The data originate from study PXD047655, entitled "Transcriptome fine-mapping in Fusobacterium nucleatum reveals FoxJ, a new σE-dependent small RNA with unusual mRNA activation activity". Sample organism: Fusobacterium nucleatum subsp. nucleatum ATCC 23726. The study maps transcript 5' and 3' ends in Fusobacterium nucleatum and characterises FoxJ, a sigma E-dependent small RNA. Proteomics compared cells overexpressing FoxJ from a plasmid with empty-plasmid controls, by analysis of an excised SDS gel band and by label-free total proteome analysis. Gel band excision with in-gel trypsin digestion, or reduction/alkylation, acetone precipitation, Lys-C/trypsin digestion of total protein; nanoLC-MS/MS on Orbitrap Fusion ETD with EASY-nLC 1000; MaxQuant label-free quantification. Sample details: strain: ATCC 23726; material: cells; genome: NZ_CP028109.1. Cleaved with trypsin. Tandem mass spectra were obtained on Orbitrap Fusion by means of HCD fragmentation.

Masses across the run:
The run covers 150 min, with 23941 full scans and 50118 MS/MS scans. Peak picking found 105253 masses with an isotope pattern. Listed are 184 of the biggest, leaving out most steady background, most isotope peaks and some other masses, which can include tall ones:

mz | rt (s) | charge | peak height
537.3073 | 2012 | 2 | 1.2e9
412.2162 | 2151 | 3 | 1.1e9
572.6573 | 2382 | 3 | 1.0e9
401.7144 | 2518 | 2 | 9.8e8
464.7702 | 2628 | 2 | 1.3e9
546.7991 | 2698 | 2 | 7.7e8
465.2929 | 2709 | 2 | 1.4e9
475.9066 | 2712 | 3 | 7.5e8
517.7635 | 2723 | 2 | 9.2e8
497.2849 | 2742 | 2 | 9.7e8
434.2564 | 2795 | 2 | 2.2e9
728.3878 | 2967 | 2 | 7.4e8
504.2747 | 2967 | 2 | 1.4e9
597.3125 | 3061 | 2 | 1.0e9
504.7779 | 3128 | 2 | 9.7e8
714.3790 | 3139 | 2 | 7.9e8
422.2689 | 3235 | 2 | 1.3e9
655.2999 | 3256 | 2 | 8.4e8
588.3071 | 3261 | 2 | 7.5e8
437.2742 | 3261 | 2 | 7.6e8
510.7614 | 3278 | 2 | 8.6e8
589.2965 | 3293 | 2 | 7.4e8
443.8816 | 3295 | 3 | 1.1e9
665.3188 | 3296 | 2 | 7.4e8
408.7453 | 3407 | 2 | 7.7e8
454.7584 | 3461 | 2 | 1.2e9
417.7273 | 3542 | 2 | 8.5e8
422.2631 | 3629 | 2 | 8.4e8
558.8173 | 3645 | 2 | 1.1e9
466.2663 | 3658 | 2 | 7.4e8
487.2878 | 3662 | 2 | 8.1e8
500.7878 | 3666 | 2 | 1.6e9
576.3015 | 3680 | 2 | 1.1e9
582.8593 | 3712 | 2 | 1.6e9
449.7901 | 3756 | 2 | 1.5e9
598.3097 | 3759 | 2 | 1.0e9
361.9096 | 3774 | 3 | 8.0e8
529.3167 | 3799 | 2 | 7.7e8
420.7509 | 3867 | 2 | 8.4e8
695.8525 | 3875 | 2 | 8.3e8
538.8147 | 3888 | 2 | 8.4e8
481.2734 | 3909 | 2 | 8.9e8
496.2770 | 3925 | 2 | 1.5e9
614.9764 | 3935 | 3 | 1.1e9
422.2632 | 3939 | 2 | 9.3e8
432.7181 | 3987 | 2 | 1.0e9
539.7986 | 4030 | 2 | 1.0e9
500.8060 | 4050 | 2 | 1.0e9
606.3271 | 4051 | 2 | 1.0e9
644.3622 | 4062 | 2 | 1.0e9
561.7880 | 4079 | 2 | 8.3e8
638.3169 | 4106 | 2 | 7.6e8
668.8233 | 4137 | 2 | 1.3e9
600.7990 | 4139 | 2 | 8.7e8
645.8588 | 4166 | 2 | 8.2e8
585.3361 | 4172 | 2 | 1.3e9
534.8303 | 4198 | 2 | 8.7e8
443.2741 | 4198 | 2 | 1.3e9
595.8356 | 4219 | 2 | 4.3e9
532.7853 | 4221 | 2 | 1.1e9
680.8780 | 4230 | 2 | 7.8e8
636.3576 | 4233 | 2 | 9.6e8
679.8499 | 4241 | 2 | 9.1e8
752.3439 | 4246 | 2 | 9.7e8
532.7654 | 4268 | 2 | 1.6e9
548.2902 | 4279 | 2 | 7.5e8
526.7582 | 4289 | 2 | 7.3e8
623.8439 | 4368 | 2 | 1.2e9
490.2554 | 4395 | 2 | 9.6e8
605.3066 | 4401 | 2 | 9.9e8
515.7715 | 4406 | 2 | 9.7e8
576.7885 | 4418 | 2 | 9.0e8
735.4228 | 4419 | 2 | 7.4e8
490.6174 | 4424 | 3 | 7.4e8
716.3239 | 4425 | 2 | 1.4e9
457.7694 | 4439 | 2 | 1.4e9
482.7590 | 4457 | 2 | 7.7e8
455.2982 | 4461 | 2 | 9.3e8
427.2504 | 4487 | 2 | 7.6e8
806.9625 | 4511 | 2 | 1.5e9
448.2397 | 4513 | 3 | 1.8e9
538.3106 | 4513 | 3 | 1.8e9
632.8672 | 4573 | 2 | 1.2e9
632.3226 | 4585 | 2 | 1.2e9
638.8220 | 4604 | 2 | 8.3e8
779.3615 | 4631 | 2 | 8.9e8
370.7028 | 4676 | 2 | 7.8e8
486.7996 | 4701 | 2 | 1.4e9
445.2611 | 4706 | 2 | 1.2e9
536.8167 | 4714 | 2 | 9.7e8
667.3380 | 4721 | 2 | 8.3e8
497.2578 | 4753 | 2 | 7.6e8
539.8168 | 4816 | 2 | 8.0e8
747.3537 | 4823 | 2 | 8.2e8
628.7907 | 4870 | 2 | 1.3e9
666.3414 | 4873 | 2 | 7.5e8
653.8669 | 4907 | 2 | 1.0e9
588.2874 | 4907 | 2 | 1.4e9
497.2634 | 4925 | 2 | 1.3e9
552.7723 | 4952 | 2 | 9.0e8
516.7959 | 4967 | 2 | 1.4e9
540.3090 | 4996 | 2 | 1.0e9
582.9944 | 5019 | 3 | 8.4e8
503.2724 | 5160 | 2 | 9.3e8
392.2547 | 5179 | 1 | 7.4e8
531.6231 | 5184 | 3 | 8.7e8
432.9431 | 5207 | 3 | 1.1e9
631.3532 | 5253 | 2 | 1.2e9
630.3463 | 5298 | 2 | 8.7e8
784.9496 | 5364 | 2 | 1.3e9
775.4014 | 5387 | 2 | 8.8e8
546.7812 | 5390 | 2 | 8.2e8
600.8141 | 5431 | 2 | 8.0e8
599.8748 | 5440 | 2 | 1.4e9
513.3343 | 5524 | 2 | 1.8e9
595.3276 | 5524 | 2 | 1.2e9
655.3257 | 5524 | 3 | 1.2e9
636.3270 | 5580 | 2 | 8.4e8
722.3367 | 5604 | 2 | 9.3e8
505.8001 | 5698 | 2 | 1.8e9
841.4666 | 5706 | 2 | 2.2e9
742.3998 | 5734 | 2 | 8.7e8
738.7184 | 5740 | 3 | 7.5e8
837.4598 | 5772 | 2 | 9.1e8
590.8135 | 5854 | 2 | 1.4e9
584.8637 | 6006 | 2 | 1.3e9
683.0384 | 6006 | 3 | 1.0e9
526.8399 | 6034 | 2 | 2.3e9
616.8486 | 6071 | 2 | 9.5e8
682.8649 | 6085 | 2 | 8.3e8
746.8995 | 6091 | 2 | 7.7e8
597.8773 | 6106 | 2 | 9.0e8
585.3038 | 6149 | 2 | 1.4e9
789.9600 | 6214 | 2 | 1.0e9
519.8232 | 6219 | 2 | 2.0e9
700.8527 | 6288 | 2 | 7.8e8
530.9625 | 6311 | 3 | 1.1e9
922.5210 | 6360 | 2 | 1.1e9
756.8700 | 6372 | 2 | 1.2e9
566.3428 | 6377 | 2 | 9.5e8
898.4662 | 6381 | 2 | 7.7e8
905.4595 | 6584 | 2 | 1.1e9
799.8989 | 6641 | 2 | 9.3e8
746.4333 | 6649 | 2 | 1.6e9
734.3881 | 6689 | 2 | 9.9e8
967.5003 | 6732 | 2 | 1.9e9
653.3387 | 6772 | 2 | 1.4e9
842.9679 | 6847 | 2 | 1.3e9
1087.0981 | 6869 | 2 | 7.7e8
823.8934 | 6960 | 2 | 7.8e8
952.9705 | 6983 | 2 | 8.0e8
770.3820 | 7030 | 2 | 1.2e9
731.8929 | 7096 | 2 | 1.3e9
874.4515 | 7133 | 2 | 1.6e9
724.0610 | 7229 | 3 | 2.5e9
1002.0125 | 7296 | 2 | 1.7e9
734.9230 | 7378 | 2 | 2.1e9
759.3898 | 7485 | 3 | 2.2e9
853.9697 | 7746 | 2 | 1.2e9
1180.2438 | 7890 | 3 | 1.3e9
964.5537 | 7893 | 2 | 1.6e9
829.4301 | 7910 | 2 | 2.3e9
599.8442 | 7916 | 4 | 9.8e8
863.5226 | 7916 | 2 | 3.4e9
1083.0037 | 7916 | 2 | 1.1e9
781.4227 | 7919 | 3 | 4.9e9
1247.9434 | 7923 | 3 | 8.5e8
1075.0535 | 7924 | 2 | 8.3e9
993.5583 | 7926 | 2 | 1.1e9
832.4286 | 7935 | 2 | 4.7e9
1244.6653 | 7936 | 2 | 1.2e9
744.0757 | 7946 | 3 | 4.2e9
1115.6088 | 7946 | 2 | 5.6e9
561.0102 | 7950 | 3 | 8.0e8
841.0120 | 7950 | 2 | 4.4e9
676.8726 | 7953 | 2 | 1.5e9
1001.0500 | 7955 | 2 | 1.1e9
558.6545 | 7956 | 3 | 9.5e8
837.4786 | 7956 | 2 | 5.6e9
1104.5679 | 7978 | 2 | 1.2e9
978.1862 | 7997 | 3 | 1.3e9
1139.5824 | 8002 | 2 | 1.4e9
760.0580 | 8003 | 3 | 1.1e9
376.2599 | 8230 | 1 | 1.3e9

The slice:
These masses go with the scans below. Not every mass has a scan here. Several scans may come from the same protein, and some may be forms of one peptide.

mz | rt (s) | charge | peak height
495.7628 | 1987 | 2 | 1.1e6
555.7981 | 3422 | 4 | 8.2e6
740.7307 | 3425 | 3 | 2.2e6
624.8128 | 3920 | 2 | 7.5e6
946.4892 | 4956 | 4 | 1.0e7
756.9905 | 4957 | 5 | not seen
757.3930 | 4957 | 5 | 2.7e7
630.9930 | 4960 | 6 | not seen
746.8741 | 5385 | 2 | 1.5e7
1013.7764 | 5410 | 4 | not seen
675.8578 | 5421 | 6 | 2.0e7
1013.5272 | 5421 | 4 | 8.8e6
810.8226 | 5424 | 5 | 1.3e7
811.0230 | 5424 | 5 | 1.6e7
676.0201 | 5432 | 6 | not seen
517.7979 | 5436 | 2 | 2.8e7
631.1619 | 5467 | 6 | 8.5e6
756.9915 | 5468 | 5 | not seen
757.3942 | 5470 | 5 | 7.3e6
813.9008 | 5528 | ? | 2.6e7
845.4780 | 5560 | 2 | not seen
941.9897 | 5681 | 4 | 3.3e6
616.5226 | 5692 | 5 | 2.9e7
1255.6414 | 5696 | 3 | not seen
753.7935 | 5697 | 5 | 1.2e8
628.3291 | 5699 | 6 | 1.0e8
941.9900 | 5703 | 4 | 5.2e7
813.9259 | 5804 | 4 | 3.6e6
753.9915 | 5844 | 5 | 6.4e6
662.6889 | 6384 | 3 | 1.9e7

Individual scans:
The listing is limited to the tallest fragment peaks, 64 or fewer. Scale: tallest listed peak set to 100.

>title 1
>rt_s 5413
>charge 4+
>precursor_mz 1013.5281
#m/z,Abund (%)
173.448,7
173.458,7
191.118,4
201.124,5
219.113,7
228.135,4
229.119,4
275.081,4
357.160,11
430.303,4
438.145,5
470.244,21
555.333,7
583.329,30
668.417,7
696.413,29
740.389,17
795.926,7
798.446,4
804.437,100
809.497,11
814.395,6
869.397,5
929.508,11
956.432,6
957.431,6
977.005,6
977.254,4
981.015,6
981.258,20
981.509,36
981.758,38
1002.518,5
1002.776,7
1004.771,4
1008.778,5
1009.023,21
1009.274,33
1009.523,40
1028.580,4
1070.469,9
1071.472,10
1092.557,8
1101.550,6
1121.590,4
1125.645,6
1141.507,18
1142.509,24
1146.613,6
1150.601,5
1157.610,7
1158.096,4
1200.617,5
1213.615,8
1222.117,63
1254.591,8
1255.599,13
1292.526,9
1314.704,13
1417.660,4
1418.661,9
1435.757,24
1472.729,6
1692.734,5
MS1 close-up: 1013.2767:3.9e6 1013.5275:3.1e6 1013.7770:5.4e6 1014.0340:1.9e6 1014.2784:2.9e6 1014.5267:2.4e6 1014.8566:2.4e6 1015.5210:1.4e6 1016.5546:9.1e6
Candidates, best first:
1) ERQLGMTRPAFGGNLMATIVSPDHRPQMATVRPGVMK via the M+1 peak (confidence 0.55)
2) none of these (confidence 0.45)
Source protein: Electron transfer flavoprotein FAD-binding domain protein (etfA, D5RDU7), if the peptide is right
Identified fragments:
804.44,y14²⁺
1222.12,b23²⁺
1009.52,prec-NH3⁴⁺ M+2
981.76,y36⁴⁺ M+3
981.51,y36⁴⁺ M+2
1009.27,prec-NH3⁴⁺ M+1
1009.02,prec-NH3⁴⁺
981.26,y36⁴⁺ M+1
1314.70,y12
357.16,int PQM
1213.62,b23-NH3²⁺
795.93,y14-NH3²⁺
1472.73,b27-NH3²⁺
981.02,y36⁴⁺
1200.62,y11-NH3
1008.78,prec-H2O⁴⁺

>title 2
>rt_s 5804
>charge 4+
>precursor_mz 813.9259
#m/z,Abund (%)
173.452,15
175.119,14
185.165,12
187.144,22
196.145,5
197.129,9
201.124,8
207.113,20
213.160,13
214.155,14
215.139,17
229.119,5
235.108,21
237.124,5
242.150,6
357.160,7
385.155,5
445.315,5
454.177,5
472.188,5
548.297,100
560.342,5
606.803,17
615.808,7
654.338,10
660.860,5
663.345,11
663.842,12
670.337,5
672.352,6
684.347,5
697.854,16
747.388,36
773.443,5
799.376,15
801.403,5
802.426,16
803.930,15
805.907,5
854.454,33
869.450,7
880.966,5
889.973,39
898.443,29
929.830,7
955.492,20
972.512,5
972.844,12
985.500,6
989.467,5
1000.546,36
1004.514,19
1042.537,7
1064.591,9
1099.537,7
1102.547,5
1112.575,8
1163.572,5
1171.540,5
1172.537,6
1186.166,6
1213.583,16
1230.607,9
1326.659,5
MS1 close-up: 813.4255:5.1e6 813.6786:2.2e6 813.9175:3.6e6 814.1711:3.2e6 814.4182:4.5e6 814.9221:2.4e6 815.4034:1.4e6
Candidates, best first:
1) QLGMTRPAFGGNLMATIVSPDHRPQMATVR (confidence 0.90)
Source protein: Electron transfer flavoprotein FAD-binding domain protein (etfA, D5RDU7)
Identified fragments:
548.30,y9²⁺
889.97,y16²⁺
747.39,y13²⁺
854.45,y15²⁺
187.14,int TI-CO
955.49,y17²⁺
1004.51,y28³⁺
606.80,b12-H2O²⁺
215.14,int TI
1213.58,b12-NH3
802.43,y7
697.85,y12²⁺
803.93,y14²⁺
175.12,y1
214.16,a2
213.16,int IV
663.84,b13-NH3²⁺
185.17,int IV-CO
663.35,b13-H2O²⁺
654.34,y11²⁺
197.13,int TI-H2O
1230.61,b12
201.12,int TV
615.81,b12²⁺
357.16,int PQM
1099.54,b11-NH3
672.35,b13²⁺
985.50,y27³⁺
242.15,b2
670.34,b6-NH3
880.97,y16-H2O²⁺
1326.66,b13-NH3

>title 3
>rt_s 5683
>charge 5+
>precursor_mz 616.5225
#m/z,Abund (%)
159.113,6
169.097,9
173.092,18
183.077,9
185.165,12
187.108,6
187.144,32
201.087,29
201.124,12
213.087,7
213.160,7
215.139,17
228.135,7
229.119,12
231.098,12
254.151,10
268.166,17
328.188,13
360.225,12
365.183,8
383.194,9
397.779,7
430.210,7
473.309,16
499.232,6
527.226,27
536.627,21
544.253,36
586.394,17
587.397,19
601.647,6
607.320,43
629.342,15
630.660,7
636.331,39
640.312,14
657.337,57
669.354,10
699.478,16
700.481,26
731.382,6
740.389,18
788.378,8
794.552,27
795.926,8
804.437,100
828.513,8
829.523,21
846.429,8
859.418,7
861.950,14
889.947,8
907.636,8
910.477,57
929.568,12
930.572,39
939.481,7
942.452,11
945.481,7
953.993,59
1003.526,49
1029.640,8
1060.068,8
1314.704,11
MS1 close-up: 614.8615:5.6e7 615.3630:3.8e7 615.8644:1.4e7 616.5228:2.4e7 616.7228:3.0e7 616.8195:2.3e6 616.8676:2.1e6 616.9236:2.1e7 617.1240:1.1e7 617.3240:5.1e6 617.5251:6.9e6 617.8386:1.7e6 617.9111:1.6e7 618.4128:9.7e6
Candidates, best first:
1) PAFGGNLMATIVSPDHRPQMATVRPGVMK (confidence 0.90)
Source protein: Electron transfer flavoprotein FAD-binding domain protein (etfA, D5RDU7)
Identified fragments:
804.44,y14²⁺
953.99,y17²⁺
910.48,y16²⁺
657.34,b7
1003.53,y18²⁺
607.32,y16³⁺
636.33,y17³⁺
544.25,b6
187.14,int TI-CO
527.23,b6-NH3
536.63,y14³⁺
173.09,int AT
215.14,int TI
629.34,a7
640.31,b7-NH3
861.95,y15²⁺
185.17,int IV-CO
201.12,int TV
942.45,b10-H2O
1314.70,y12
254.15,int PGV
669.35,y18³⁺
169.10,b2
1060.07,y19²⁺
795.93,y14-NH3²⁺
788.38,b8
430.21,b5
945.48,y17-NH3²⁺
859.42,b9
213.16,int IV
228.14,int NL
213.09,int PD
187.11,int VS
159.11,int VS-CO

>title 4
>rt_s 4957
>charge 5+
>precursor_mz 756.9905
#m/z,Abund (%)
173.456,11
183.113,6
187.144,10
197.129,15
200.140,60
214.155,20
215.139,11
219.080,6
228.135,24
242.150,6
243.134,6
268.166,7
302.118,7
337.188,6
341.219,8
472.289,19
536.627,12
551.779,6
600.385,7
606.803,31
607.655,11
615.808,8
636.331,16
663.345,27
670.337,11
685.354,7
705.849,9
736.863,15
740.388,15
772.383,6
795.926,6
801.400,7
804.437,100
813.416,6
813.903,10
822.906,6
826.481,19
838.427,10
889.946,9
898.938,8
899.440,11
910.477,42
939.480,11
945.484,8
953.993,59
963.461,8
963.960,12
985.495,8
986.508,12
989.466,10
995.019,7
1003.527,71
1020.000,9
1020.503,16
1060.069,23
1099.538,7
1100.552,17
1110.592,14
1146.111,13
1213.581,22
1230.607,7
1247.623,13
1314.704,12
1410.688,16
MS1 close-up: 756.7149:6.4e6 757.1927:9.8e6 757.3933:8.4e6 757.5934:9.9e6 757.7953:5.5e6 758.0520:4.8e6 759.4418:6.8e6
Relative to scan 2, the neutral mass is about 528.24 Da heavier. The peaks in common include that scan's b2, b12 and b12²⁺.
Candidates, best first:
1) QLGMTRPAFGGNLM(ox)ATIVSPDHRPQMATVRPGVMK (confidence 0.90)
Source protein: Electron transfer flavoprotein FAD-binding domain protein (etfA, D5RDU7)
Identified fragments:
804.44,y14²⁺
1003.53,y18²⁺
953.99,y17²⁺
910.48,y16²⁺
606.80,b12-H2O²⁺
663.35,b13-H2O²⁺
1060.07,y19²⁺
1213.58,b12-NH3
214.16,a2
636.33,y17³⁺
197.13,int TI-H2O
736.86,b14-H2O²⁺
1110.59,y20²⁺
1146.11,y21²⁺
536.63,y14³⁺
1314.70,y12
670.34,b6-NH3
215.14,int TI
838.43,b8-NH3
187.14,int TI-CO
615.81,b12²⁺
985.50,b9-NH3
945.48,y17-NH3²⁺
995.02,y18-NH3²⁺
1099.54,b11-NH3
1230.61,b12
772.38,b15-H2O²⁺
822.91,b16-H2O²⁺
795.93,y14-NH3²⁺
219.08,int M(ox)A
242.15,b2
813.42,y22³⁺
Likely co-fragmented peptide: NIIEGDTIYFNC(cam)PEKPVTR (3+, m/z 756.04): b2 228.14, b3 341.22, y4 472.29, y5 600.39, y7 826.48, y8 986.51, y9 1100.55, y10 1247.62, y11 1410.69

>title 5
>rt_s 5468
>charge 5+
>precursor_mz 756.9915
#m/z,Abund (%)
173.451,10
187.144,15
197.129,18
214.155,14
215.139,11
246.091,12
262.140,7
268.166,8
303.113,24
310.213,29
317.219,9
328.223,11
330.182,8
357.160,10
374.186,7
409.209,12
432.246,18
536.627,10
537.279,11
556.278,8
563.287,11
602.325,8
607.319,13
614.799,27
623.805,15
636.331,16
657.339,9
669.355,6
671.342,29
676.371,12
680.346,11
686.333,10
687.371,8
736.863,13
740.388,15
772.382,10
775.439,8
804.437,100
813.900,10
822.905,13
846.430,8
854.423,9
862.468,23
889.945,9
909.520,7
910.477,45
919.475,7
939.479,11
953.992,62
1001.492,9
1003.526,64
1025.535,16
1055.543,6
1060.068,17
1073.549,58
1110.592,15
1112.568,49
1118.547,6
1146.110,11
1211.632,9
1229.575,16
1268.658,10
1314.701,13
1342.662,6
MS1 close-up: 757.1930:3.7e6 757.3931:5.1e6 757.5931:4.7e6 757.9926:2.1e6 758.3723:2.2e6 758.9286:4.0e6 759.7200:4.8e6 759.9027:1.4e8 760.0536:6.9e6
Same precursor as scan 4, but 9 min later. A modification may sit on another residue here, which would move the fragments between the two sites. Shared peaks include that scan's y14³⁺, y16²⁺, y17²⁺, y17³⁺, y18²⁺, y19²⁺, y20²⁺ and y21²⁺.
Candidates, best first:
1) QLGM(ox)TRPAFGGNLMATIVSPDHRPQMATVRPGVMK (confidence 0.90)
Source protein: Electron transfer flavoprotein FAD-binding domain protein (etfA, D5RDU7)
Identified fragments:
804.44,y14²⁺
1003.53,y18²⁺
953.99,y17²⁺
910.48,y16²⁺
671.34,b13-H2O²⁺
614.80,b12-H2O²⁺
197.13,int TI-H2O
1060.07,y19²⁺
1229.58,b12-NH3
636.33,y17³⁺
187.14,int TI-CO
1110.59,y20²⁺
623.81,b12²⁺
214.16,a2
736.86,b14-H2O²⁺
607.32,y16³⁺
1314.70,y12
822.91,b16-H2O²⁺
215.14,int TI
680.35,b13²⁺
1146.11,y21²⁺
772.38,b15-H2O²⁺
357.16,int PQM
536.63,y14³⁺
686.33,b6-NH3
854.42,b8-NH3
1211.63,y22²⁺
1001.49,b9-NH3
669.36,y18³⁺
1342.66,b13-NH3

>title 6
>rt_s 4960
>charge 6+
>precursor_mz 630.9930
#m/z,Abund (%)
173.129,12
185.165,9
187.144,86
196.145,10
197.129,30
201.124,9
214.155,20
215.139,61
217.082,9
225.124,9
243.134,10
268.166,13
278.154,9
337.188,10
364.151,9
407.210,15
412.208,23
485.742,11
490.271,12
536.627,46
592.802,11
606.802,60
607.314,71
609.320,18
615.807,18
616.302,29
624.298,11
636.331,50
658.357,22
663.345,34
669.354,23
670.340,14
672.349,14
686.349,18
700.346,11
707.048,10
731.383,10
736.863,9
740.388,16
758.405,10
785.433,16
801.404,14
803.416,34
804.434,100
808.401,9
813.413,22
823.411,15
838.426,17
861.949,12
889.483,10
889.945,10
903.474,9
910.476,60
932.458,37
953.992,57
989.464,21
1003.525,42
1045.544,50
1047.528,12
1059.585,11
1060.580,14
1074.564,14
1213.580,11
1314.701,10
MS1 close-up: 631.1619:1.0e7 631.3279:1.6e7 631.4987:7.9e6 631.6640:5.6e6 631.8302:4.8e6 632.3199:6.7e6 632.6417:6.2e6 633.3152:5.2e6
The same neutral mass as scan 4, at another charge and at about the same time. The peaks in common include scan 4's b12²⁺, y12, y14²⁺, y14³⁺, y16²⁺, y17²⁺, y17³⁺ and y18²⁺.
Candidates, best first:
1) QLGMTRPAFGGNLM(ox)ATIVSPDHRPQMATVRPGVMK (confidence 0.90)
Source protein: Electron transfer flavoprotein FAD-binding domain protein (etfA, D5RDU7)
Identified fragments:
804.43,y14²⁺
187.14,int TI-CO
607.31,y16³⁺
215.14,int TI
606.80,b12-H2O²⁺
910.48,y16²⁺
953.99,y17²⁺
636.33,y17³⁺
536.63,y14³⁺
1003.53,y18²⁺
663.35,b13-H2O²⁺
197.13,int TI-H2O
669.35,y18³⁺
214.16,a2
615.81,b12²⁺
838.43,b8-NH3
672.35,b13²⁺
670.34,b6-NH3
861.95,y15²⁺
173.13,int TV-CO
1213.58,b12-NH3
1314.70,y12
707.05,y19³⁺
736.86,b14-H2O²⁺
225.12,b2-NH3
278.15,y2
201.12,int TV

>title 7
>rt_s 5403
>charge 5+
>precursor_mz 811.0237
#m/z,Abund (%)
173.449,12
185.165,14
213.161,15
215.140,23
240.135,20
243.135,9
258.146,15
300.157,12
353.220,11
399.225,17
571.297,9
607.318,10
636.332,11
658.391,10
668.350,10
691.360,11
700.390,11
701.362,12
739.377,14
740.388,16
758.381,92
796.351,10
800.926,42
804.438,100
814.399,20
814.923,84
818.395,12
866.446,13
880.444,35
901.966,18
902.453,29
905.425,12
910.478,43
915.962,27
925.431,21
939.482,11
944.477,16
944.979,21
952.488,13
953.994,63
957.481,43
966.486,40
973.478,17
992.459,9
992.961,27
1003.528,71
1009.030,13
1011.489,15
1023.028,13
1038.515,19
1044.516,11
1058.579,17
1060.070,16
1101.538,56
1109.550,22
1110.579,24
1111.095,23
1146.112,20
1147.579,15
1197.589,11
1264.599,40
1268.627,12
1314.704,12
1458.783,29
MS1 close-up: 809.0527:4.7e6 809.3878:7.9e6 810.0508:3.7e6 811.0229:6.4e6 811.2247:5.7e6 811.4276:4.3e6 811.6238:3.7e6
Candidates, best first:
1) ERQLGMTRPAFGGNLMATIVSPDHRPQMATVRPGVMK via the M+1 peak (confidence 0.90)
Source protein: Electron transfer flavoprotein FAD-binding domain protein (etfA, D5RDU7)
Identified fragments:
804.44,y14²⁺
758.38,b14²⁺
814.92,b15²⁺
1003.53,y18²⁺
953.99,y17²⁺
957.48,b18-H2O²⁺
910.48,y16²⁺
966.49,b18²⁺
880.44,b16²⁺
915.96,b17²⁺
215.14,int TI
944.98,y17-H2O²⁺
1146.11,y21²⁺
901.97,y16-NH3²⁺
1060.07,y19²⁺
213.16,int IV
185.17,int IV-CO
1023.03,b19²⁺
1314.70,y12
701.36,b13²⁺
636.33,y17³⁺
607.32,y16³⁺

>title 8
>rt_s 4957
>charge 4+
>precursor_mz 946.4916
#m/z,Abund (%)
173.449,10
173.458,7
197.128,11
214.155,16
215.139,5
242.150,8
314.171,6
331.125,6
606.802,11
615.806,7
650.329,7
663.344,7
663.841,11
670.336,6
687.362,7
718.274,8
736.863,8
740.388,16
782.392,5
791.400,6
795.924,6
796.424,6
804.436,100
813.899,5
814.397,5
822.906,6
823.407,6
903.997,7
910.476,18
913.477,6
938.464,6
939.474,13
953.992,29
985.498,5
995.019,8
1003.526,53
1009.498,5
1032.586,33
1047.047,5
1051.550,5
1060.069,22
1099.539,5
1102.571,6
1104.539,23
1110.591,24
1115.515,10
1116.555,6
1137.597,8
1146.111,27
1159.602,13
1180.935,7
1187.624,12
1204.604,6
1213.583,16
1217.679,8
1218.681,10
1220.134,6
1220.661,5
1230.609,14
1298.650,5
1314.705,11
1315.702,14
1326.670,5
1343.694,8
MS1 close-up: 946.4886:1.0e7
Candidates, best first:
1) QLGMTRPAFGGNLM(ox)ATIVSPDHRPQMATVRPGVMK via the M+2 peak (confidence 0.90)
Source protein: Electron transfer flavoprotein FAD-binding domain protein (etfA, D5RDU7)
Identified fragments:
804.44,y14²⁺
1003.53,y18²⁺
953.99,y17²⁺
1146.11,y21²⁺
1110.59,y20²⁺
1060.07,y19²⁺
910.48,y16²⁺
214.16,a2
1213.58,b12-NH3
1230.61,b12
1315.70,a13
663.84,b13-NH3²⁺
1314.71,y12
606.80,b12-H2O²⁺
197.13,int TI-H2O
1137.60,y21-NH3²⁺
736.86,b14-H2O²⁺
1343.69,b13
995.02,y18-NH3²⁺
242.15,b2
663.34,b13-H2O²⁺
687.36,b6
615.81,b12²⁺
823.41,b16-H2O²⁺ M+1
1116.56,b11
796.42,y14-NH3²⁺ M+1
670.34,b6-NH3
795.92,y14-NH3²⁺
822.91,b16-H2O²⁺
215.14,int TI
1326.67,b13-NH3
985.50,b9-NH3
1099.54,b11-NH3
1051.55,y19-NH3²⁺

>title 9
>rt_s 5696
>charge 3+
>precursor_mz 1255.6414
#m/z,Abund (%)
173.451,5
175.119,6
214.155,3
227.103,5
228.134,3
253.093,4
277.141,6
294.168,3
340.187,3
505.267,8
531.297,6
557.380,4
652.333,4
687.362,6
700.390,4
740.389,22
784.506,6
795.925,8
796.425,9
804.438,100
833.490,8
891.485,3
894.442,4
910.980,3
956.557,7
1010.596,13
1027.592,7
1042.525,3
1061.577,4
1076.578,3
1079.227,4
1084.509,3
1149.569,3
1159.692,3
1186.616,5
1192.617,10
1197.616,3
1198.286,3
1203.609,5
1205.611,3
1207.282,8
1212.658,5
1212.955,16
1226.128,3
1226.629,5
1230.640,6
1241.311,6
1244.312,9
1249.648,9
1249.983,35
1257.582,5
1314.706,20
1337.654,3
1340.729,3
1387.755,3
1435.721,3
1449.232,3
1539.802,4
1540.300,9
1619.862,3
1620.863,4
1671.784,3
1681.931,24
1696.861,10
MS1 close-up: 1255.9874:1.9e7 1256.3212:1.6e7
Candidates, best first:
1) QLGMTRPAFGGNLMATIVSPDHRPQMATVRPGVMK (confidence 0.60)
2) none of these (confidence 0.40)
Source protein: Electron transfer flavoprotein FAD-binding domain protein (etfA, D5RDU7), if the peptide is right
Identified fragments:
804.44,y14²⁺
1249.98,prec-NH3³⁺
1314.71,y12
1249.65,prec-H2O³⁺
796.43,y14-NH3²⁺ M+1
795.93,y14-NH3²⁺
531.30,y5
687.36,b6
1226.63,b23²⁺ M+1
1042.53,b10-NH3
1226.13,b23²⁺
214.16,a2

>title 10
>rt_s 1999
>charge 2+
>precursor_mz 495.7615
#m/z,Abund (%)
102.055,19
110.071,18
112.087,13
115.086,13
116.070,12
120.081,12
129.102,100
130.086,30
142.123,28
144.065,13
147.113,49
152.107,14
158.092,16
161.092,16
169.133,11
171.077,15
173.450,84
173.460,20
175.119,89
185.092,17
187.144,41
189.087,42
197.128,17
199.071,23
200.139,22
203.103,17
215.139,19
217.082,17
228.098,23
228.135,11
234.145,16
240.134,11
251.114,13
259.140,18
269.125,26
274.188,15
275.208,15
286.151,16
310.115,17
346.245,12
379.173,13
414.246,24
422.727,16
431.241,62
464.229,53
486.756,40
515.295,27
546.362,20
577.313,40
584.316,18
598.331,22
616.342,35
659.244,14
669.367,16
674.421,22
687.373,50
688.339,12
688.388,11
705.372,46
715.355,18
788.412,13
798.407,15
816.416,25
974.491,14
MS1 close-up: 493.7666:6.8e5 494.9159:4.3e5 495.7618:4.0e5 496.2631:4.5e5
Candidates, best first:
1) ERQLGMTR (confidence 0.99)
Source protein: Electron transfer flavoprotein FAD-binding domain protein (etfA, D5RDU7)
Identified fragments:
175.12,y1
431.24,y7²⁺
464.23,y4
705.37,y6
486.76,prec-H2O²⁺
577.31,y5
269.13,b2-NH3
102.06,a1
715.36,b6
259.14,y2-NH3
584.32,b5
158.09,y1-NH3
422.73,y7-NH3²⁺
286.15,b2
112.09,imm R-NH3
688.34,y6-NH3

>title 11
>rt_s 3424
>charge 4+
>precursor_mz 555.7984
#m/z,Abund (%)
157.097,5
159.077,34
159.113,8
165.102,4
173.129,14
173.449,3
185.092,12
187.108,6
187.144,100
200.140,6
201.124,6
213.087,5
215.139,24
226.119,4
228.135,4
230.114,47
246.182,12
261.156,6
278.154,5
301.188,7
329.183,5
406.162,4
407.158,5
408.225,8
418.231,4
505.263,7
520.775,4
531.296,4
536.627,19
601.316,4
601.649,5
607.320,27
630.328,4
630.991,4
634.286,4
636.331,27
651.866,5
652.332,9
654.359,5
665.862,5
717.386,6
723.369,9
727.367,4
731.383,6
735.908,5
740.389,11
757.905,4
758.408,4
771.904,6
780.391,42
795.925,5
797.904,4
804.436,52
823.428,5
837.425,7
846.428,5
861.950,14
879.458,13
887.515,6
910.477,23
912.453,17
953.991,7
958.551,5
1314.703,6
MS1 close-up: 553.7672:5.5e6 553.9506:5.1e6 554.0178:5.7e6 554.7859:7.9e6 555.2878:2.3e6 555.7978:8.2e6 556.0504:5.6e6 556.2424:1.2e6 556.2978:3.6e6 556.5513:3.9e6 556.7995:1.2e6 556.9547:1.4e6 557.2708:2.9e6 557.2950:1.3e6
Compared with scan 3, the neutral mass is about 858.41 Da lighter. The peaks in common include that scan's y12, y14²⁺, y14³⁺, y15²⁺, y16²⁺, y16³⁺, y17²⁺ and y17³⁺.
Candidates, best first:
1) TIVSPDHRPQMATVRPGVMK (confidence 0.99)
Source protein: Electron transfer flavoprotein FAD-binding domain protein (etfA, D5RDU7)
Identified fragments:
187.14,a2
804.44,y14²⁺
636.33,y17³⁺
607.32,y16³⁺
215.14,b2
910.48,y16²⁺
536.63,y14³⁺
861.95,y15²⁺
173.13,int TV-CO
185.09,int SP
159.11,int VS-CO
953.99,y17²⁺
187.11,int VS
1314.70,y12
201.12,int TV
887.52,y8
735.91,y13²⁺
213.09,int PD
958.55,y9
278.15,y2
795.93,y14-NH3²⁺
157.10,int GV
531.30,y5
226.12,int PQ

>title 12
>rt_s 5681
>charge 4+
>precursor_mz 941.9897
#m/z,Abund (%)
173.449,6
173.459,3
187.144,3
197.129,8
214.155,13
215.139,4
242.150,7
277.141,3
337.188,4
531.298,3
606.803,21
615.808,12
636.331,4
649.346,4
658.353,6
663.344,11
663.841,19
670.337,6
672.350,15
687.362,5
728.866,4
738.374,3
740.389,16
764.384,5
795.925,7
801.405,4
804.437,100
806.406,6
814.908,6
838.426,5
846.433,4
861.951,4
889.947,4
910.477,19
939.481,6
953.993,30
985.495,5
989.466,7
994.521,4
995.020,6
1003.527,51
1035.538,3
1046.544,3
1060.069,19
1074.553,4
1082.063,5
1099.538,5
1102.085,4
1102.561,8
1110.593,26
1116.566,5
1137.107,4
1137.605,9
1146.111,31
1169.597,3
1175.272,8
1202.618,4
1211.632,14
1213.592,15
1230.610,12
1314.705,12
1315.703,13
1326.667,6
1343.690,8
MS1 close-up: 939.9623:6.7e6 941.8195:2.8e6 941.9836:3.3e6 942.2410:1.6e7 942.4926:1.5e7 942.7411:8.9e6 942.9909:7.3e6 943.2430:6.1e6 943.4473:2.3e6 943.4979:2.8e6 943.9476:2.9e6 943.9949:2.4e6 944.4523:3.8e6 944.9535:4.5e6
Compared with scan 6, this peptide measures about 15.98 Da lighter. The peaks in common include scan 6's b13²⁺, y12, y14²⁺, y15²⁺, y16²⁺, y17²⁺, y17³⁺ and y18²⁺.
Candidates, best first:
1) QLGMTRPAFGGNLMATIVSPDHRPQMATVRPGVMK (confidence 0.90)
Source protein: Electron transfer flavoprotein FAD-binding domain protein (etfA, D5RDU7)
Identified fragments:
804.44,y14²⁺
1003.53,y18²⁺
1146.11,y21²⁺
953.99,y17²⁺
1110.59,y20²⁺
606.80,b12-H2O²⁺
910.48,y16²⁺
663.84,b13-NH3²⁺
1060.07,y19²⁺
1213.59,b12-NH3
672.35,b13²⁺
1211.63,y22²⁺
1315.70,a13
214.16,a2
615.81,b12²⁺
1314.71,y12
1230.61,b12
663.34,b13-H2O²⁺
1137.61,y21-NH3²⁺
197.13,int TI-H2O
1175.27,y33³⁺
1343.69,b13
795.93,y14-NH3²⁺
242.15,b2
995.02,y18-NH3²⁺
1326.67,b13-NH3
670.34,b6-NH3
814.91,b16-H2O²⁺
985.50,b9-NH3
687.36,b6
1116.57,b11
764.38,b15-H2O²⁺
838.43,b8-NH3
1099.54,b11-NH3
649.35,y12-NH3²⁺
728.87,b14-H2O²⁺
636.33,y17³⁺
1102.09,y20-NH3²⁺
994.52,y28³⁺
1137.11,y21-H2O²⁺
1202.62,y22-H2O²⁺
861.95,y15²⁺
215.14,int TI
187.14,int TI-CO
531.30,y5

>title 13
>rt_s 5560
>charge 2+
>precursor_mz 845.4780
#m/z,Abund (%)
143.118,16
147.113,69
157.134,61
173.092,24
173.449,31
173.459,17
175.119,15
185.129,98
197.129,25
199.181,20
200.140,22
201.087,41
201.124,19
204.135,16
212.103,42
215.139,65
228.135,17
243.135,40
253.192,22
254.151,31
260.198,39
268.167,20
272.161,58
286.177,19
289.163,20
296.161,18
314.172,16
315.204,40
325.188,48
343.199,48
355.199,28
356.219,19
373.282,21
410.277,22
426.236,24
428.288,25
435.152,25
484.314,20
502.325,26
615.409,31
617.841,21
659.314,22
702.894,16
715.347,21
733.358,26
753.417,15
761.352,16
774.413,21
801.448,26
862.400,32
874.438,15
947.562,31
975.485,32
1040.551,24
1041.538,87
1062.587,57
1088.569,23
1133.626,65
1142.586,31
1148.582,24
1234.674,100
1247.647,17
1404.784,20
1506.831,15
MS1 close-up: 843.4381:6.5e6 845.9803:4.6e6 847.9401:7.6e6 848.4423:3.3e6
Candidates, best first:
1) IATGLTADCTKLELLK (confidence 0.99)
Source protein: Electron transfer flavoprotein FAD-binding domain protein (etfA, D5RDU7)
Identified fragments:
1234.67,y11
185.13,b2
147.11,y1
1133.63,y10
215.14,int LT
157.13,a2
272.16,int TGL
1062.59,y9
343.20,b4
325.19,b4-H2O
243.14,int LE
315.20,a4
260.20,y2
254.15,int TGL-H2O
615.41,y5
947.56,y8
502.33,y4
197.13,int LT-H2O
173.09,int AT
617.84,y11²⁺
373.28,y3
268.17,b3-H2O
1404.78,y13
484.31,y4-H2O
286.18,b3
356.22,int LEL
702.89,y13²⁺
753.42,y14²⁺

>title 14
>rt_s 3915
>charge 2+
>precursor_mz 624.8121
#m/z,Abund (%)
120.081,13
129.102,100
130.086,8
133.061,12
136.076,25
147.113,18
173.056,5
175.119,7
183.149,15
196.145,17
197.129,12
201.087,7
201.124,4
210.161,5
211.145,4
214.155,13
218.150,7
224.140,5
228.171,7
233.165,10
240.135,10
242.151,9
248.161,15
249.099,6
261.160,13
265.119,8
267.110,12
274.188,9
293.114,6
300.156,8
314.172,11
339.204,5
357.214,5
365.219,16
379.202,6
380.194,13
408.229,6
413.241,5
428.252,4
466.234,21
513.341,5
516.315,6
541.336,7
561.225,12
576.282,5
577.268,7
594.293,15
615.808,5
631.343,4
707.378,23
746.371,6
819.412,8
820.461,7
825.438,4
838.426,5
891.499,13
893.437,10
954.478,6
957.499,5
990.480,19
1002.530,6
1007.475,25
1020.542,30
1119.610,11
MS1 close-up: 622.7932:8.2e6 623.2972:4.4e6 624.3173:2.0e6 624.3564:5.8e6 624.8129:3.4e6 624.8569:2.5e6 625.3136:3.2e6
Candidates, best first:
1) QLGMTRPAFGGN (confidence 0.65)
2) none of these (confidence 0.35)
Source protein: Electron transfer flavoprotein FAD-binding domain protein (etfA, D5RDU7), if the peptide is right
Identified fragments:
1007.48,y10
214.16,a2
120.08,imm F
133.06,y1
242.15,b2
819.41,y8
1002.53,b9
615.81,prec-H2O²⁺
224.14,b2-H2O
838.43,b8-NH3
173.06,y2-NH3

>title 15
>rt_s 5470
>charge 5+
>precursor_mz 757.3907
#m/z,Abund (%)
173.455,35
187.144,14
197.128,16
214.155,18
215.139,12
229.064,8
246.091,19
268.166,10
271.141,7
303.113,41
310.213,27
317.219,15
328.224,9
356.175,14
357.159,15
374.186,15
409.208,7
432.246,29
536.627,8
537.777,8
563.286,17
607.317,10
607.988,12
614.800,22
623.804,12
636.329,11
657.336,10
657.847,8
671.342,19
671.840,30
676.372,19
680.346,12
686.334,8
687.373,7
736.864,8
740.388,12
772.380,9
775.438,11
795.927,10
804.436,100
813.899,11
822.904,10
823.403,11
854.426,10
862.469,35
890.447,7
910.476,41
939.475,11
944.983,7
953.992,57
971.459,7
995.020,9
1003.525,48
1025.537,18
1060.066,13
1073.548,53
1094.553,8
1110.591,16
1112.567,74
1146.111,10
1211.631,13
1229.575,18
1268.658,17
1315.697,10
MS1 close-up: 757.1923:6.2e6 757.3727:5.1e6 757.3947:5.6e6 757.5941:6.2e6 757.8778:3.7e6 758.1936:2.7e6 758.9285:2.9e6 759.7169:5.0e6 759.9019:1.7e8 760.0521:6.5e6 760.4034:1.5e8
Candidates, best first:
1) QLGM(ox)TRPAFGGNLMATIVSPDHRPQMATVRPGVMK via the M+2 peak (confidence 0.85)
2) none of these (confidence 0.15)
Source protein: Electron transfer flavoprotein FAD-binding domain protein (etfA, D5RDU7)
Identified fragments:
804.44,y14²⁺
953.99,y17²⁺
1003.53,y18²⁺
910.48,y16²⁺
671.84,b13-H2O²⁺ M+1
614.80,b12-H2O²⁺
671.34,b13-H2O²⁺
214.16,a2
1229.58,b12-NH3
197.13,int TI-H2O
1110.59,y20²⁺
357.16,int PQM
187.14,int TI-CO
1060.07,y19²⁺
1211.63,y22²⁺
215.14,int TI
623.80,b12²⁺
680.35,b13²⁺
636.33,y17³⁺
823.40,b16-NH3²⁺
822.90,b16-H2O²⁺
854.43,b8-NH3
1146.11,y21²⁺
607.32,y16³⁺
795.93,y14-NH3²⁺
995.02,y18-NH3²⁺
772.38,b15-H2O²⁺
536.63,y14³⁺
736.86,b14-H2O²⁺
686.33,b6-NH3
944.98,y17-H2O²⁺

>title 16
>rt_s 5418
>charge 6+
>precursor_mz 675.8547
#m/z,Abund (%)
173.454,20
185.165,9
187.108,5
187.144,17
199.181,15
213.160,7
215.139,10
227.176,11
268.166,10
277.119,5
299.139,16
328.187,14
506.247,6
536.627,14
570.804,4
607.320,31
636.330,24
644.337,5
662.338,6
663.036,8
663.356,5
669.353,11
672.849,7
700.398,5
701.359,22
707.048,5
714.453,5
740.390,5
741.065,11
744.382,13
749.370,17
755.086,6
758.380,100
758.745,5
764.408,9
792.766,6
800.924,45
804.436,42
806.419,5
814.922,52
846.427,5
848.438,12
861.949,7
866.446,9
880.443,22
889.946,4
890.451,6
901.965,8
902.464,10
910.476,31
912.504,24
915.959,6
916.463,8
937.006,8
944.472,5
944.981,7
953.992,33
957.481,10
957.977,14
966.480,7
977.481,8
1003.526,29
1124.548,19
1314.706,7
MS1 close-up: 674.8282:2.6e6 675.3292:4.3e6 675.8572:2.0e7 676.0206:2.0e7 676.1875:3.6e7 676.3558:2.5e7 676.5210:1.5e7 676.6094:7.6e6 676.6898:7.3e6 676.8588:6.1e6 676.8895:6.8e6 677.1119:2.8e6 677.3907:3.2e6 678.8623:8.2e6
Against scan 12, this peptide measures about 285.15 Da heavier. The peaks in common include that scan's y12, y14²⁺, y15²⁺, y16²⁺, y17²⁺, y17³⁺ and y18²⁺. Moved by the same mass, divided by the ion's charge: that scan's b12²⁺ to 758.38 (b14²⁺ here), b13²⁺ to 814.92 (b15²⁺ here).
Candidates, best first:
1) ERQLGMTRPAFGGNLMATIVSPDHRPQMATVRPGVMK (confidence 0.90)
Source protein: Electron transfer flavoprotein FAD-binding domain protein (etfA, D5RDU7)
Identified fragments:
758.38,b14²⁺
814.92,b15²⁺
804.44,y14²⁺
953.99,y17²⁺
607.32,y16³⁺
910.48,y16²⁺
1003.53,y18²⁺
636.33,y17³⁺
880.44,b16²⁺
701.36,b13²⁺
749.37,b14-H2O²⁺
187.14,int TI-CO
536.63,y14³⁺
957.98,b18-NH3²⁺
744.38,b21³⁺
669.35,y18³⁺
215.14,int TI
957.48,b18-H2O²⁺
902.46,y16-NH3²⁺ M+1
764.41,y21³⁺
185.17,int IV-CO
916.46,b17²⁺ M+1
901.97,y16-NH3²⁺
966.48,b18²⁺
944.98,y17-H2O²⁺
861.95,y15²⁺
1314.71,y12
672.85,b12²⁺
213.16,int IV
915.96,b17²⁺
506.25,int PDHR
187.11,int VS
707.05,y19³⁺
644.34,b11²⁺
570.80,b10²⁺

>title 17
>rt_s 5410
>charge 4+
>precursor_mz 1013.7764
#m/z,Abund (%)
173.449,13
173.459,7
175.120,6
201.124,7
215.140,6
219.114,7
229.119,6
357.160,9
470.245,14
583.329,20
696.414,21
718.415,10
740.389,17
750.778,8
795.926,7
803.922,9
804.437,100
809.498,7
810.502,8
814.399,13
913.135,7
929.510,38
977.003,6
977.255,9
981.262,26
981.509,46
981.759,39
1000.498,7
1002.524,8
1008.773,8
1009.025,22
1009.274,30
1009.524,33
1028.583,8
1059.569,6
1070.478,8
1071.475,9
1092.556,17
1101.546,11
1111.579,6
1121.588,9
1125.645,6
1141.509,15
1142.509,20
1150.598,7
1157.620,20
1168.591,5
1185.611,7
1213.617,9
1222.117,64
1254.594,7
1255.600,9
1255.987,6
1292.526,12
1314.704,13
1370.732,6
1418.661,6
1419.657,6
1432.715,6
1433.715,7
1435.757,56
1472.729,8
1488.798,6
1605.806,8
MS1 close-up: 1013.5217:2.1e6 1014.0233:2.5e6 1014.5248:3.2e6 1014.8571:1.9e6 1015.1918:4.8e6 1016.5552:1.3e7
Candidates, best first:
1) ERQLGMTRPAFGGNLMATIVSPDHRPQMATVRPGVMK via the M+2 peak (confidence 0.45)
2) none of these (confidence 0.55)
Source protein: Electron transfer flavoprotein FAD-binding domain protein (etfA, D5RDU7), if the peptide is right
Identified fragments:
804.44,y14²⁺
1222.12,b23²⁺
1009.52,prec-NH3⁴⁺ M+2
1009.27,prec-NH3⁴⁺ M+1
1009.03,prec-NH3⁴⁺
1314.70,y12
357.16,int PQM
1213.62,b23-NH3²⁺
1472.73,b27-NH3²⁺
1008.77,prec-H2O⁴⁺
795.93,y14-NH3²⁺

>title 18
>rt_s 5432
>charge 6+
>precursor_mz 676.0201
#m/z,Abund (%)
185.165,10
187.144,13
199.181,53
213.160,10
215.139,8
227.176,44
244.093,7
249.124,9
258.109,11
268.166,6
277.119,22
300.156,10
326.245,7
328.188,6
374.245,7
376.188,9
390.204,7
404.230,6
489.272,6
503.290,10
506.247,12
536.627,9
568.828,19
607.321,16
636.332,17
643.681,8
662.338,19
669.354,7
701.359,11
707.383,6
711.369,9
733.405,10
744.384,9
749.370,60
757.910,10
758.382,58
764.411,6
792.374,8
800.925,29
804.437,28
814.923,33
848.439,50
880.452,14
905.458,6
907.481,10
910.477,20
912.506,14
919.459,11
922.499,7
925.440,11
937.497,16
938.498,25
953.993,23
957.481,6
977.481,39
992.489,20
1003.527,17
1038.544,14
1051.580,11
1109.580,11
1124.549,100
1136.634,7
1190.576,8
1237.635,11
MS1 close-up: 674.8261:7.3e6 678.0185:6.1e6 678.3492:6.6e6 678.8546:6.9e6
Candidates, best first:
1) ERQLGMTRPAFGGNLMATIVSPDHRPQMATVRPGVMK via the M+1 peak (confidence 0.60)
2) none of these (confidence 0.40)
Source protein: Electron transfer flavoprotein FAD-binding domain protein (etfA, D5RDU7), if the peptide is right
Identified fragments:
749.37,b14-H2O²⁺
758.38,b14²⁺
814.92,b15²⁺
804.44,y14²⁺
953.99,y17²⁺
910.48,y16²⁺
636.33,y17³⁺
1003.53,y18²⁺
607.32,y16³⁺
506.25,int PDHR
701.36,b13²⁺
536.63,y14³⁺
744.38,b21³⁺
669.35,y18³⁺
957.48,b18-H2O²⁺
764.41,y21³⁺

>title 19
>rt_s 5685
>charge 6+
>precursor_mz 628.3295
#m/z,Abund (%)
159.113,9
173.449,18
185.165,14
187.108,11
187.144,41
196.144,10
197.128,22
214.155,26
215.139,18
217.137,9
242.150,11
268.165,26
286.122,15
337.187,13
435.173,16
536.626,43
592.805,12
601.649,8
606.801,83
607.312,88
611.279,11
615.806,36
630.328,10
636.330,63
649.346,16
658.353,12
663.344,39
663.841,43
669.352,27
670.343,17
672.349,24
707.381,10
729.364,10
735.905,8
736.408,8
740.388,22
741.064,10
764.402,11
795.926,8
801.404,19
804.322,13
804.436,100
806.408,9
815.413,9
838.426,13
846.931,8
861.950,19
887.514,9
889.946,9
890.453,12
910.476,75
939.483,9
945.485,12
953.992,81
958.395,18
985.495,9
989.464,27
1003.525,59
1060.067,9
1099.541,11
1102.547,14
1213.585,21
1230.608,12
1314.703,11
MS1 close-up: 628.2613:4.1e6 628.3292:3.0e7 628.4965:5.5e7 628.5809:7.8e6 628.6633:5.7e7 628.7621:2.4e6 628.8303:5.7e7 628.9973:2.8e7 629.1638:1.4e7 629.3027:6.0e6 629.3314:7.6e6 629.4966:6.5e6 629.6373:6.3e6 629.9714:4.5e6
The same neutral mass as scan 12, in a different charge state and at about the same time. The peaks in common include that scan's y12, y14²⁺, y15²⁺, y16²⁺, y17²⁺, y17³⁺, y18²⁺ and y19²⁺.
Candidates, best first:
1) QLGMTRPAFGGNLMATIVSPDHRPQMATVRPGVMK (confidence 0.90)
Source protein: Electron transfer flavoprotein FAD-binding domain protein (etfA, D5RDU7)
Identified fragments:
804.44,y14²⁺
606.80,b12-H2O²⁺
953.99,y17²⁺
910.48,y16²⁺
636.33,y17³⁺
1003.53,y18²⁺
663.84,b13-NH3²⁺
536.63,y14³⁺
187.14,int TI-CO
663.34,b13-H2O²⁺
615.81,b12²⁺
669.35,y18³⁺
214.16,a2
672.35,b13²⁺
197.13,int TI-H2O
1213.59,b12-NH3
861.95,y15²⁺
215.14,int TI
649.35,y12-NH3²⁺
838.43,b8-NH3
945.49,y17-NH3²⁺
1230.61,b12
764.40,y21³⁺
242.15,b2
187.11,int VS
1314.70,y12
1099.54,b11-NH3
1060.07,y19²⁺
985.50,b9-NH3
159.11,int VS-CO
887.51,y8
736.41,y13²⁺ M+1
735.91,y13²⁺
795.93,y14-NH3²⁺

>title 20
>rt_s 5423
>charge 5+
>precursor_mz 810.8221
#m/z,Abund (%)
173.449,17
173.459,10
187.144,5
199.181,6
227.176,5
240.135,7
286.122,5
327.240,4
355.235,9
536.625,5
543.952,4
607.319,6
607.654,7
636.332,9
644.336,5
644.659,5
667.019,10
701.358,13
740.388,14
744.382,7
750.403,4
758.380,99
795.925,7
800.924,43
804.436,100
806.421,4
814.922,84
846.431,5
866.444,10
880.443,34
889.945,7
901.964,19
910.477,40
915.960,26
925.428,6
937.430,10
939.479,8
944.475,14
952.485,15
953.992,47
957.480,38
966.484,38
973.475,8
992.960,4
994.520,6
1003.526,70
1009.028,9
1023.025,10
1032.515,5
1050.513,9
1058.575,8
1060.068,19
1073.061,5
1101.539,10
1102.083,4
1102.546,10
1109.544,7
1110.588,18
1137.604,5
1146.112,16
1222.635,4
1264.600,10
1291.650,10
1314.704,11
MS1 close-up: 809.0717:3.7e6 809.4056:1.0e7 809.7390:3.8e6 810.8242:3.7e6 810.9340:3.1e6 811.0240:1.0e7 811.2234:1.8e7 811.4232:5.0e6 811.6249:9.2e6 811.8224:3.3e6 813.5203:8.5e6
Same neutral mass as scan 16, at another charge and at about the same time. The peaks in common include that scan's y12, y14²⁺, y14³⁺, y16²⁺, y16³⁺, y17²⁺, y17³⁺ and y18²⁺.
Candidates, best first:
1) ERQLGMTRPAFGGNLMATIVSPDHRPQMATVRPGVMK (confidence 0.90)
Source protein: Electron transfer flavoprotein FAD-binding domain protein (etfA, D5RDU7)
Identified fragments:
804.44,y14²⁺
758.38,b14²⁺
814.92,b15²⁺
1003.53,y18²⁺
953.99,y17²⁺
910.48,y16²⁺
957.48,b18-H2O²⁺
966.48,b18²⁺
880.44,b16²⁺
915.96,b17²⁺
1060.07,y19²⁺
901.96,y16-NH3²⁺
1110.59,y20²⁺
1146.11,y21²⁺
701.36,b13²⁺
1314.70,y12
1023.03,b19²⁺
636.33,y17³⁺
607.65,y16³⁺ M+1
795.93,y14-NH3²⁺
744.38,b21³⁺
607.32,y16³⁺
994.52,y28³⁺
644.66,b18³⁺
536.63,y14³⁺
644.34,b11²⁺
1137.60,y21-NH3²⁺
1102.08,y20-NH3²⁺

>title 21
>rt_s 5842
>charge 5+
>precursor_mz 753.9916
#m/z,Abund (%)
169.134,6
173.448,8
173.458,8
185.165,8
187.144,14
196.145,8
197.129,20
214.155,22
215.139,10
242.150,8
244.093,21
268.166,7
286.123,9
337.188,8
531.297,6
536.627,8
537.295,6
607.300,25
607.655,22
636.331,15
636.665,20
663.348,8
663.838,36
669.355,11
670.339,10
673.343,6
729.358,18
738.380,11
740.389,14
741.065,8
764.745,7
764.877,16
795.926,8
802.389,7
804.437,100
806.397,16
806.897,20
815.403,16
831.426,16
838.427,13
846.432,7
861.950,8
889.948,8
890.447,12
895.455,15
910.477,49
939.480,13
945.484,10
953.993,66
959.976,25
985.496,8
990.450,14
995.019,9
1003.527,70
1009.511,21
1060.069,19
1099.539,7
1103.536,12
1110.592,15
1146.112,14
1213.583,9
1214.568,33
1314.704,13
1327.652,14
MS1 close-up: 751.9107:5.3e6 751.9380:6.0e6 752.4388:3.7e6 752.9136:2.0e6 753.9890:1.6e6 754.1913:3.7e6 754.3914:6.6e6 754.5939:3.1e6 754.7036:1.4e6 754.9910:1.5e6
Candidates, best first:
1) QLGMTRPAFGGN(deam)LMATIVSPDHRPQMATVRPGVMK (confidence 0.35)
2) none of these (confidence 0.65)
Source protein: Electron transfer flavoprotein FAD-binding domain protein (etfA, D5RDU7), if the peptide is right
Identified fragments:
804.44,y14²⁺
1003.53,y18²⁺
953.99,y17²⁺
910.48,y16²⁺
663.84,b13-H2O²⁺
1214.57,b12-NH3
607.30,b12-H2O²⁺
214.16,a2
636.67,y17³⁺ M+1
197.13,int TI-H2O
1060.07,y19²⁺
729.36,b14-H2O²⁺
815.40,b16-H2O²⁺
764.88,b15-H2O²⁺
1110.59,y20²⁺
636.33,y17³⁺
187.14,int TI-CO
1327.65,b13-NH3
1146.11,y21²⁺
838.43,b8-NH3
1314.70,y12
669.36,y18³⁺
215.14,int TI
670.34,b6-NH3
945.48,y17-NH3²⁺
995.02,y18-NH3²⁺
1213.58,b12-H2O
795.93,y14-NH3²⁺
861.95,y15²⁺
985.50,b9-NH3
242.15,b2
536.63,y14³⁺
1099.54,b11-NH3
531.30,y5

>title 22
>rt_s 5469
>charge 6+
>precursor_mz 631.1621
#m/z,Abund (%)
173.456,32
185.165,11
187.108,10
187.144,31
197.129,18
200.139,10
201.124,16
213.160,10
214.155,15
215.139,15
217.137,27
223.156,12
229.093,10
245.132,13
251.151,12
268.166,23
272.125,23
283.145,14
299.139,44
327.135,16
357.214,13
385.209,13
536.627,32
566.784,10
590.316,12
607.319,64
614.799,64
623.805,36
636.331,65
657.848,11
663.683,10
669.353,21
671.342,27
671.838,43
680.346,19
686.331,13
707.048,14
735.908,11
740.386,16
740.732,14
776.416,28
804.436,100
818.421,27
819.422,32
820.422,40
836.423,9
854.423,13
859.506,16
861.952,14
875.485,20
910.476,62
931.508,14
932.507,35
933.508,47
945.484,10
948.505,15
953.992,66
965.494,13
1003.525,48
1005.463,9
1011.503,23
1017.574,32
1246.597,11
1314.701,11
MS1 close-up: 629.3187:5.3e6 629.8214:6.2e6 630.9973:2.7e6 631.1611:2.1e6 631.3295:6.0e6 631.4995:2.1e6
Candidates, best first:
1) QLGM(ox)TRPAFGGNLMATIVSPDHRPQMATVRPGVMK via the M+1 peak (confidence 0.90)
Source protein: Electron transfer flavoprotein FAD-binding domain protein (etfA, D5RDU7)
Identified fragments:
804.44,y14²⁺
953.99,y17²⁺
636.33,y17³⁺
607.32,y16³⁺
614.80,b12-H2O²⁺
910.48,y16²⁺
1003.53,y18²⁺
671.84,b13-NH3²⁺
623.81,b12²⁺
536.63,y14³⁺
187.14,int TI-CO
217.14,int LM-CO
671.34,b13-H2O²⁺
669.35,y18³⁺
680.35,b13²⁺
197.13,int TI-H2O
201.12,int TV
215.14,int TI
214.16,a2
740.73,y20³⁺
707.05,y19³⁺
861.95,y15²⁺
245.13,int LM
854.42,b8-NH3
686.33,b6-NH3
1246.60,b12
735.91,y13²⁺
1314.70,y12
185.17,int IV-CO
945.48,y17-NH3²⁺
213.16,int IV
187.11,int VS
229.09,int GGN
566.78,b11²⁺

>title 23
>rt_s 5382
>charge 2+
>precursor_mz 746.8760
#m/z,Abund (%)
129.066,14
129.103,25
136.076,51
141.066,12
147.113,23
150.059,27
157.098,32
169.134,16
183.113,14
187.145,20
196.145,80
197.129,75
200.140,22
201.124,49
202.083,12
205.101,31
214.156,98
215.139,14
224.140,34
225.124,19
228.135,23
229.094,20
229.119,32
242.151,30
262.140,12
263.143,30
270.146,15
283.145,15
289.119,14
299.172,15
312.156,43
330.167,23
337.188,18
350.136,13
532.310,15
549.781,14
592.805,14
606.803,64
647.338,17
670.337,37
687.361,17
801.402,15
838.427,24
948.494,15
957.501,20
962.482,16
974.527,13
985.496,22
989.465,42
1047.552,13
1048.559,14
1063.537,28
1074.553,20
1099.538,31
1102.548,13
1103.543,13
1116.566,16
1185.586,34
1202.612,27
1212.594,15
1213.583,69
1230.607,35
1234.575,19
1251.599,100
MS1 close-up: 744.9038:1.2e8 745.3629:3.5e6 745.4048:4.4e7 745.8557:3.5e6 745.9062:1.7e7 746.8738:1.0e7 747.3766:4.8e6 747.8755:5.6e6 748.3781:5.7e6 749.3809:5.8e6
Compared with scan 12, this peptide measures about 2272.19 Da lighter. Shared peaks include that scan's b2, b6, b11 and b12.
Candidates, best first:
1) QLGMTRPAFGGNLM (confidence 0.99)
Source protein: Electron transfer flavoprotein FAD-binding domain protein (etfA, D5RDU7)
Identified fragments:
1251.60,y12
214.16,a2
1213.58,b12-NH3
606.80,b12-H2O²⁺
670.34,b6-NH3
1230.61,b12
224.14,b2-H2O
1099.54,b11-NH3
242.15,b2
263.14,y2
1063.54,y10
150.06,y1
1202.61,a12
838.43,b8-NH3
228.14,int NL
985.50,b9-NH3
200.14,int NL-CO
229.09,int GGN
1234.58,y12-NH3
225.12,b2-NH3
687.36,b6
962.48,y9
1116.57,b11
1212.59,b12-H2O
299.17,b3
549.78,b11-H2O²⁺

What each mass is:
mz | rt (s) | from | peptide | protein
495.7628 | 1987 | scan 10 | ERQLGMTR | etfA
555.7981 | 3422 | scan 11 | TIVSPDHRPQMATVRPGVMK | etfA
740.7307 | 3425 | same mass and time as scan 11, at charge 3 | TIVSPDHRPQMATVRPGVMK | etfA
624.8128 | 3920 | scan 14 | QLGMTRPAFGGN (uncertain) | etfA, if the peptide is right
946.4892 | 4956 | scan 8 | QLGMTRPAFGGNLM(ox)ATIVSPDHRPQMATVRPGVMK via the M+2 peak | etfA
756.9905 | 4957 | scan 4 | QLGMTRPAFGGNLM(ox)ATIVSPDHRPQMATVRPGVMK | etfA
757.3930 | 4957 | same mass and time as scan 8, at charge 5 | QLGMTRPAFGGNLM(ox)ATIVSPDHRPQMATVRPGVMK via the M+2 peak | etfA
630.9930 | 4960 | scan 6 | QLGMTRPAFGGNLM(ox)ATIVSPDHRPQMATVRPGVMK | etfA
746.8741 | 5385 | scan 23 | QLGMTRPAFGGNLM | etfA
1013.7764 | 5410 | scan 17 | ERQLGMTRPAFGGNLMATIVSPDHRPQMATVRPGVMK via the M+2 peak (only a guess) | etfA, if the peptide is right
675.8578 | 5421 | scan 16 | ERQLGMTRPAFGGNLMATIVSPDHRPQMATVRPGVMK | etfA
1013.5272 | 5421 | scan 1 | ERQLGMTRPAFGGNLMATIVSPDHRPQMATVRPGVMK via the M+1 peak (uncertain) | etfA, if the peptide is right
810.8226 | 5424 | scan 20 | ERQLGMTRPAFGGNLMATIVSPDHRPQMATVRPGVMK | etfA
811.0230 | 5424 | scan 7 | ERQLGMTRPAFGGNLMATIVSPDHRPQMATVRPGVMK via the M+1 peak | etfA
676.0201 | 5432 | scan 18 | ERQLGMTRPAFGGNLMATIVSPDHRPQMATVRPGVMK via the M+1 peak (uncertain) | etfA, if the peptide is right
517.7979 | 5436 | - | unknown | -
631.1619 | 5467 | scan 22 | QLGM(ox)TRPAFGGNLMATIVSPDHRPQMATVRPGVMK via the M+1 peak | etfA
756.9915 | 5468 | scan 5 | QLGM(ox)TRPAFGGNLMATIVSPDHRPQMATVRPGVMK | etfA
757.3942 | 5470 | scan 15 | QLGM(ox)TRPAFGGNLMATIVSPDHRPQMATVRPGVMK via the M+2 peak | etfA
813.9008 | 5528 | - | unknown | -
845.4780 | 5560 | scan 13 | IATGLTADCTKLELLK | etfA
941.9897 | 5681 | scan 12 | QLGMTRPAFGGNLMATIVSPDHRPQMATVRPGVMK | etfA
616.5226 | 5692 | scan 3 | PAFGGNLMATIVSPDHRPQMATVRPGVMK | etfA
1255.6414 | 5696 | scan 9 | QLGMTRPAFGGNLMATIVSPDHRPQMATVRPGVMK (uncertain) | etfA, if the peptide is right
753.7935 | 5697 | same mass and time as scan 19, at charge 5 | QLGMTRPAFGGNLMATIVSPDHRPQMATVRPGVMK | etfA
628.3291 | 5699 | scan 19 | QLGMTRPAFGGNLMATIVSPDHRPQMATVRPGVMK | etfA
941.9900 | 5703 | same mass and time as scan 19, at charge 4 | QLGMTRPAFGGNLMATIVSPDHRPQMATVRPGVMK | etfA
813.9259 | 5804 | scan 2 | QLGMTRPAFGGNLMATIVSPDHRPQMATVR | etfA
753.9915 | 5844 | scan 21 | QLGMTRPAFGGN(deam)LMATIVSPDHRPQMATVRPGVMK (only a guess) | etfA, if the peptide is right
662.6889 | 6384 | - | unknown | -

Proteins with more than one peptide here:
- Scans 2, 3, 4, 5, 6, 7, 8, 10, 11, 12, 13, 15, 16, 19, 20, 22 and 23: 8 peptides of Electron transfer flavoprotein FAD-binding domain protein (etfA, D5RDU7). These scans cover residues 171-186 and 189-225 of its 391 residues. Scans 1, 9, 14, 17, 18 and 21 may belong here too.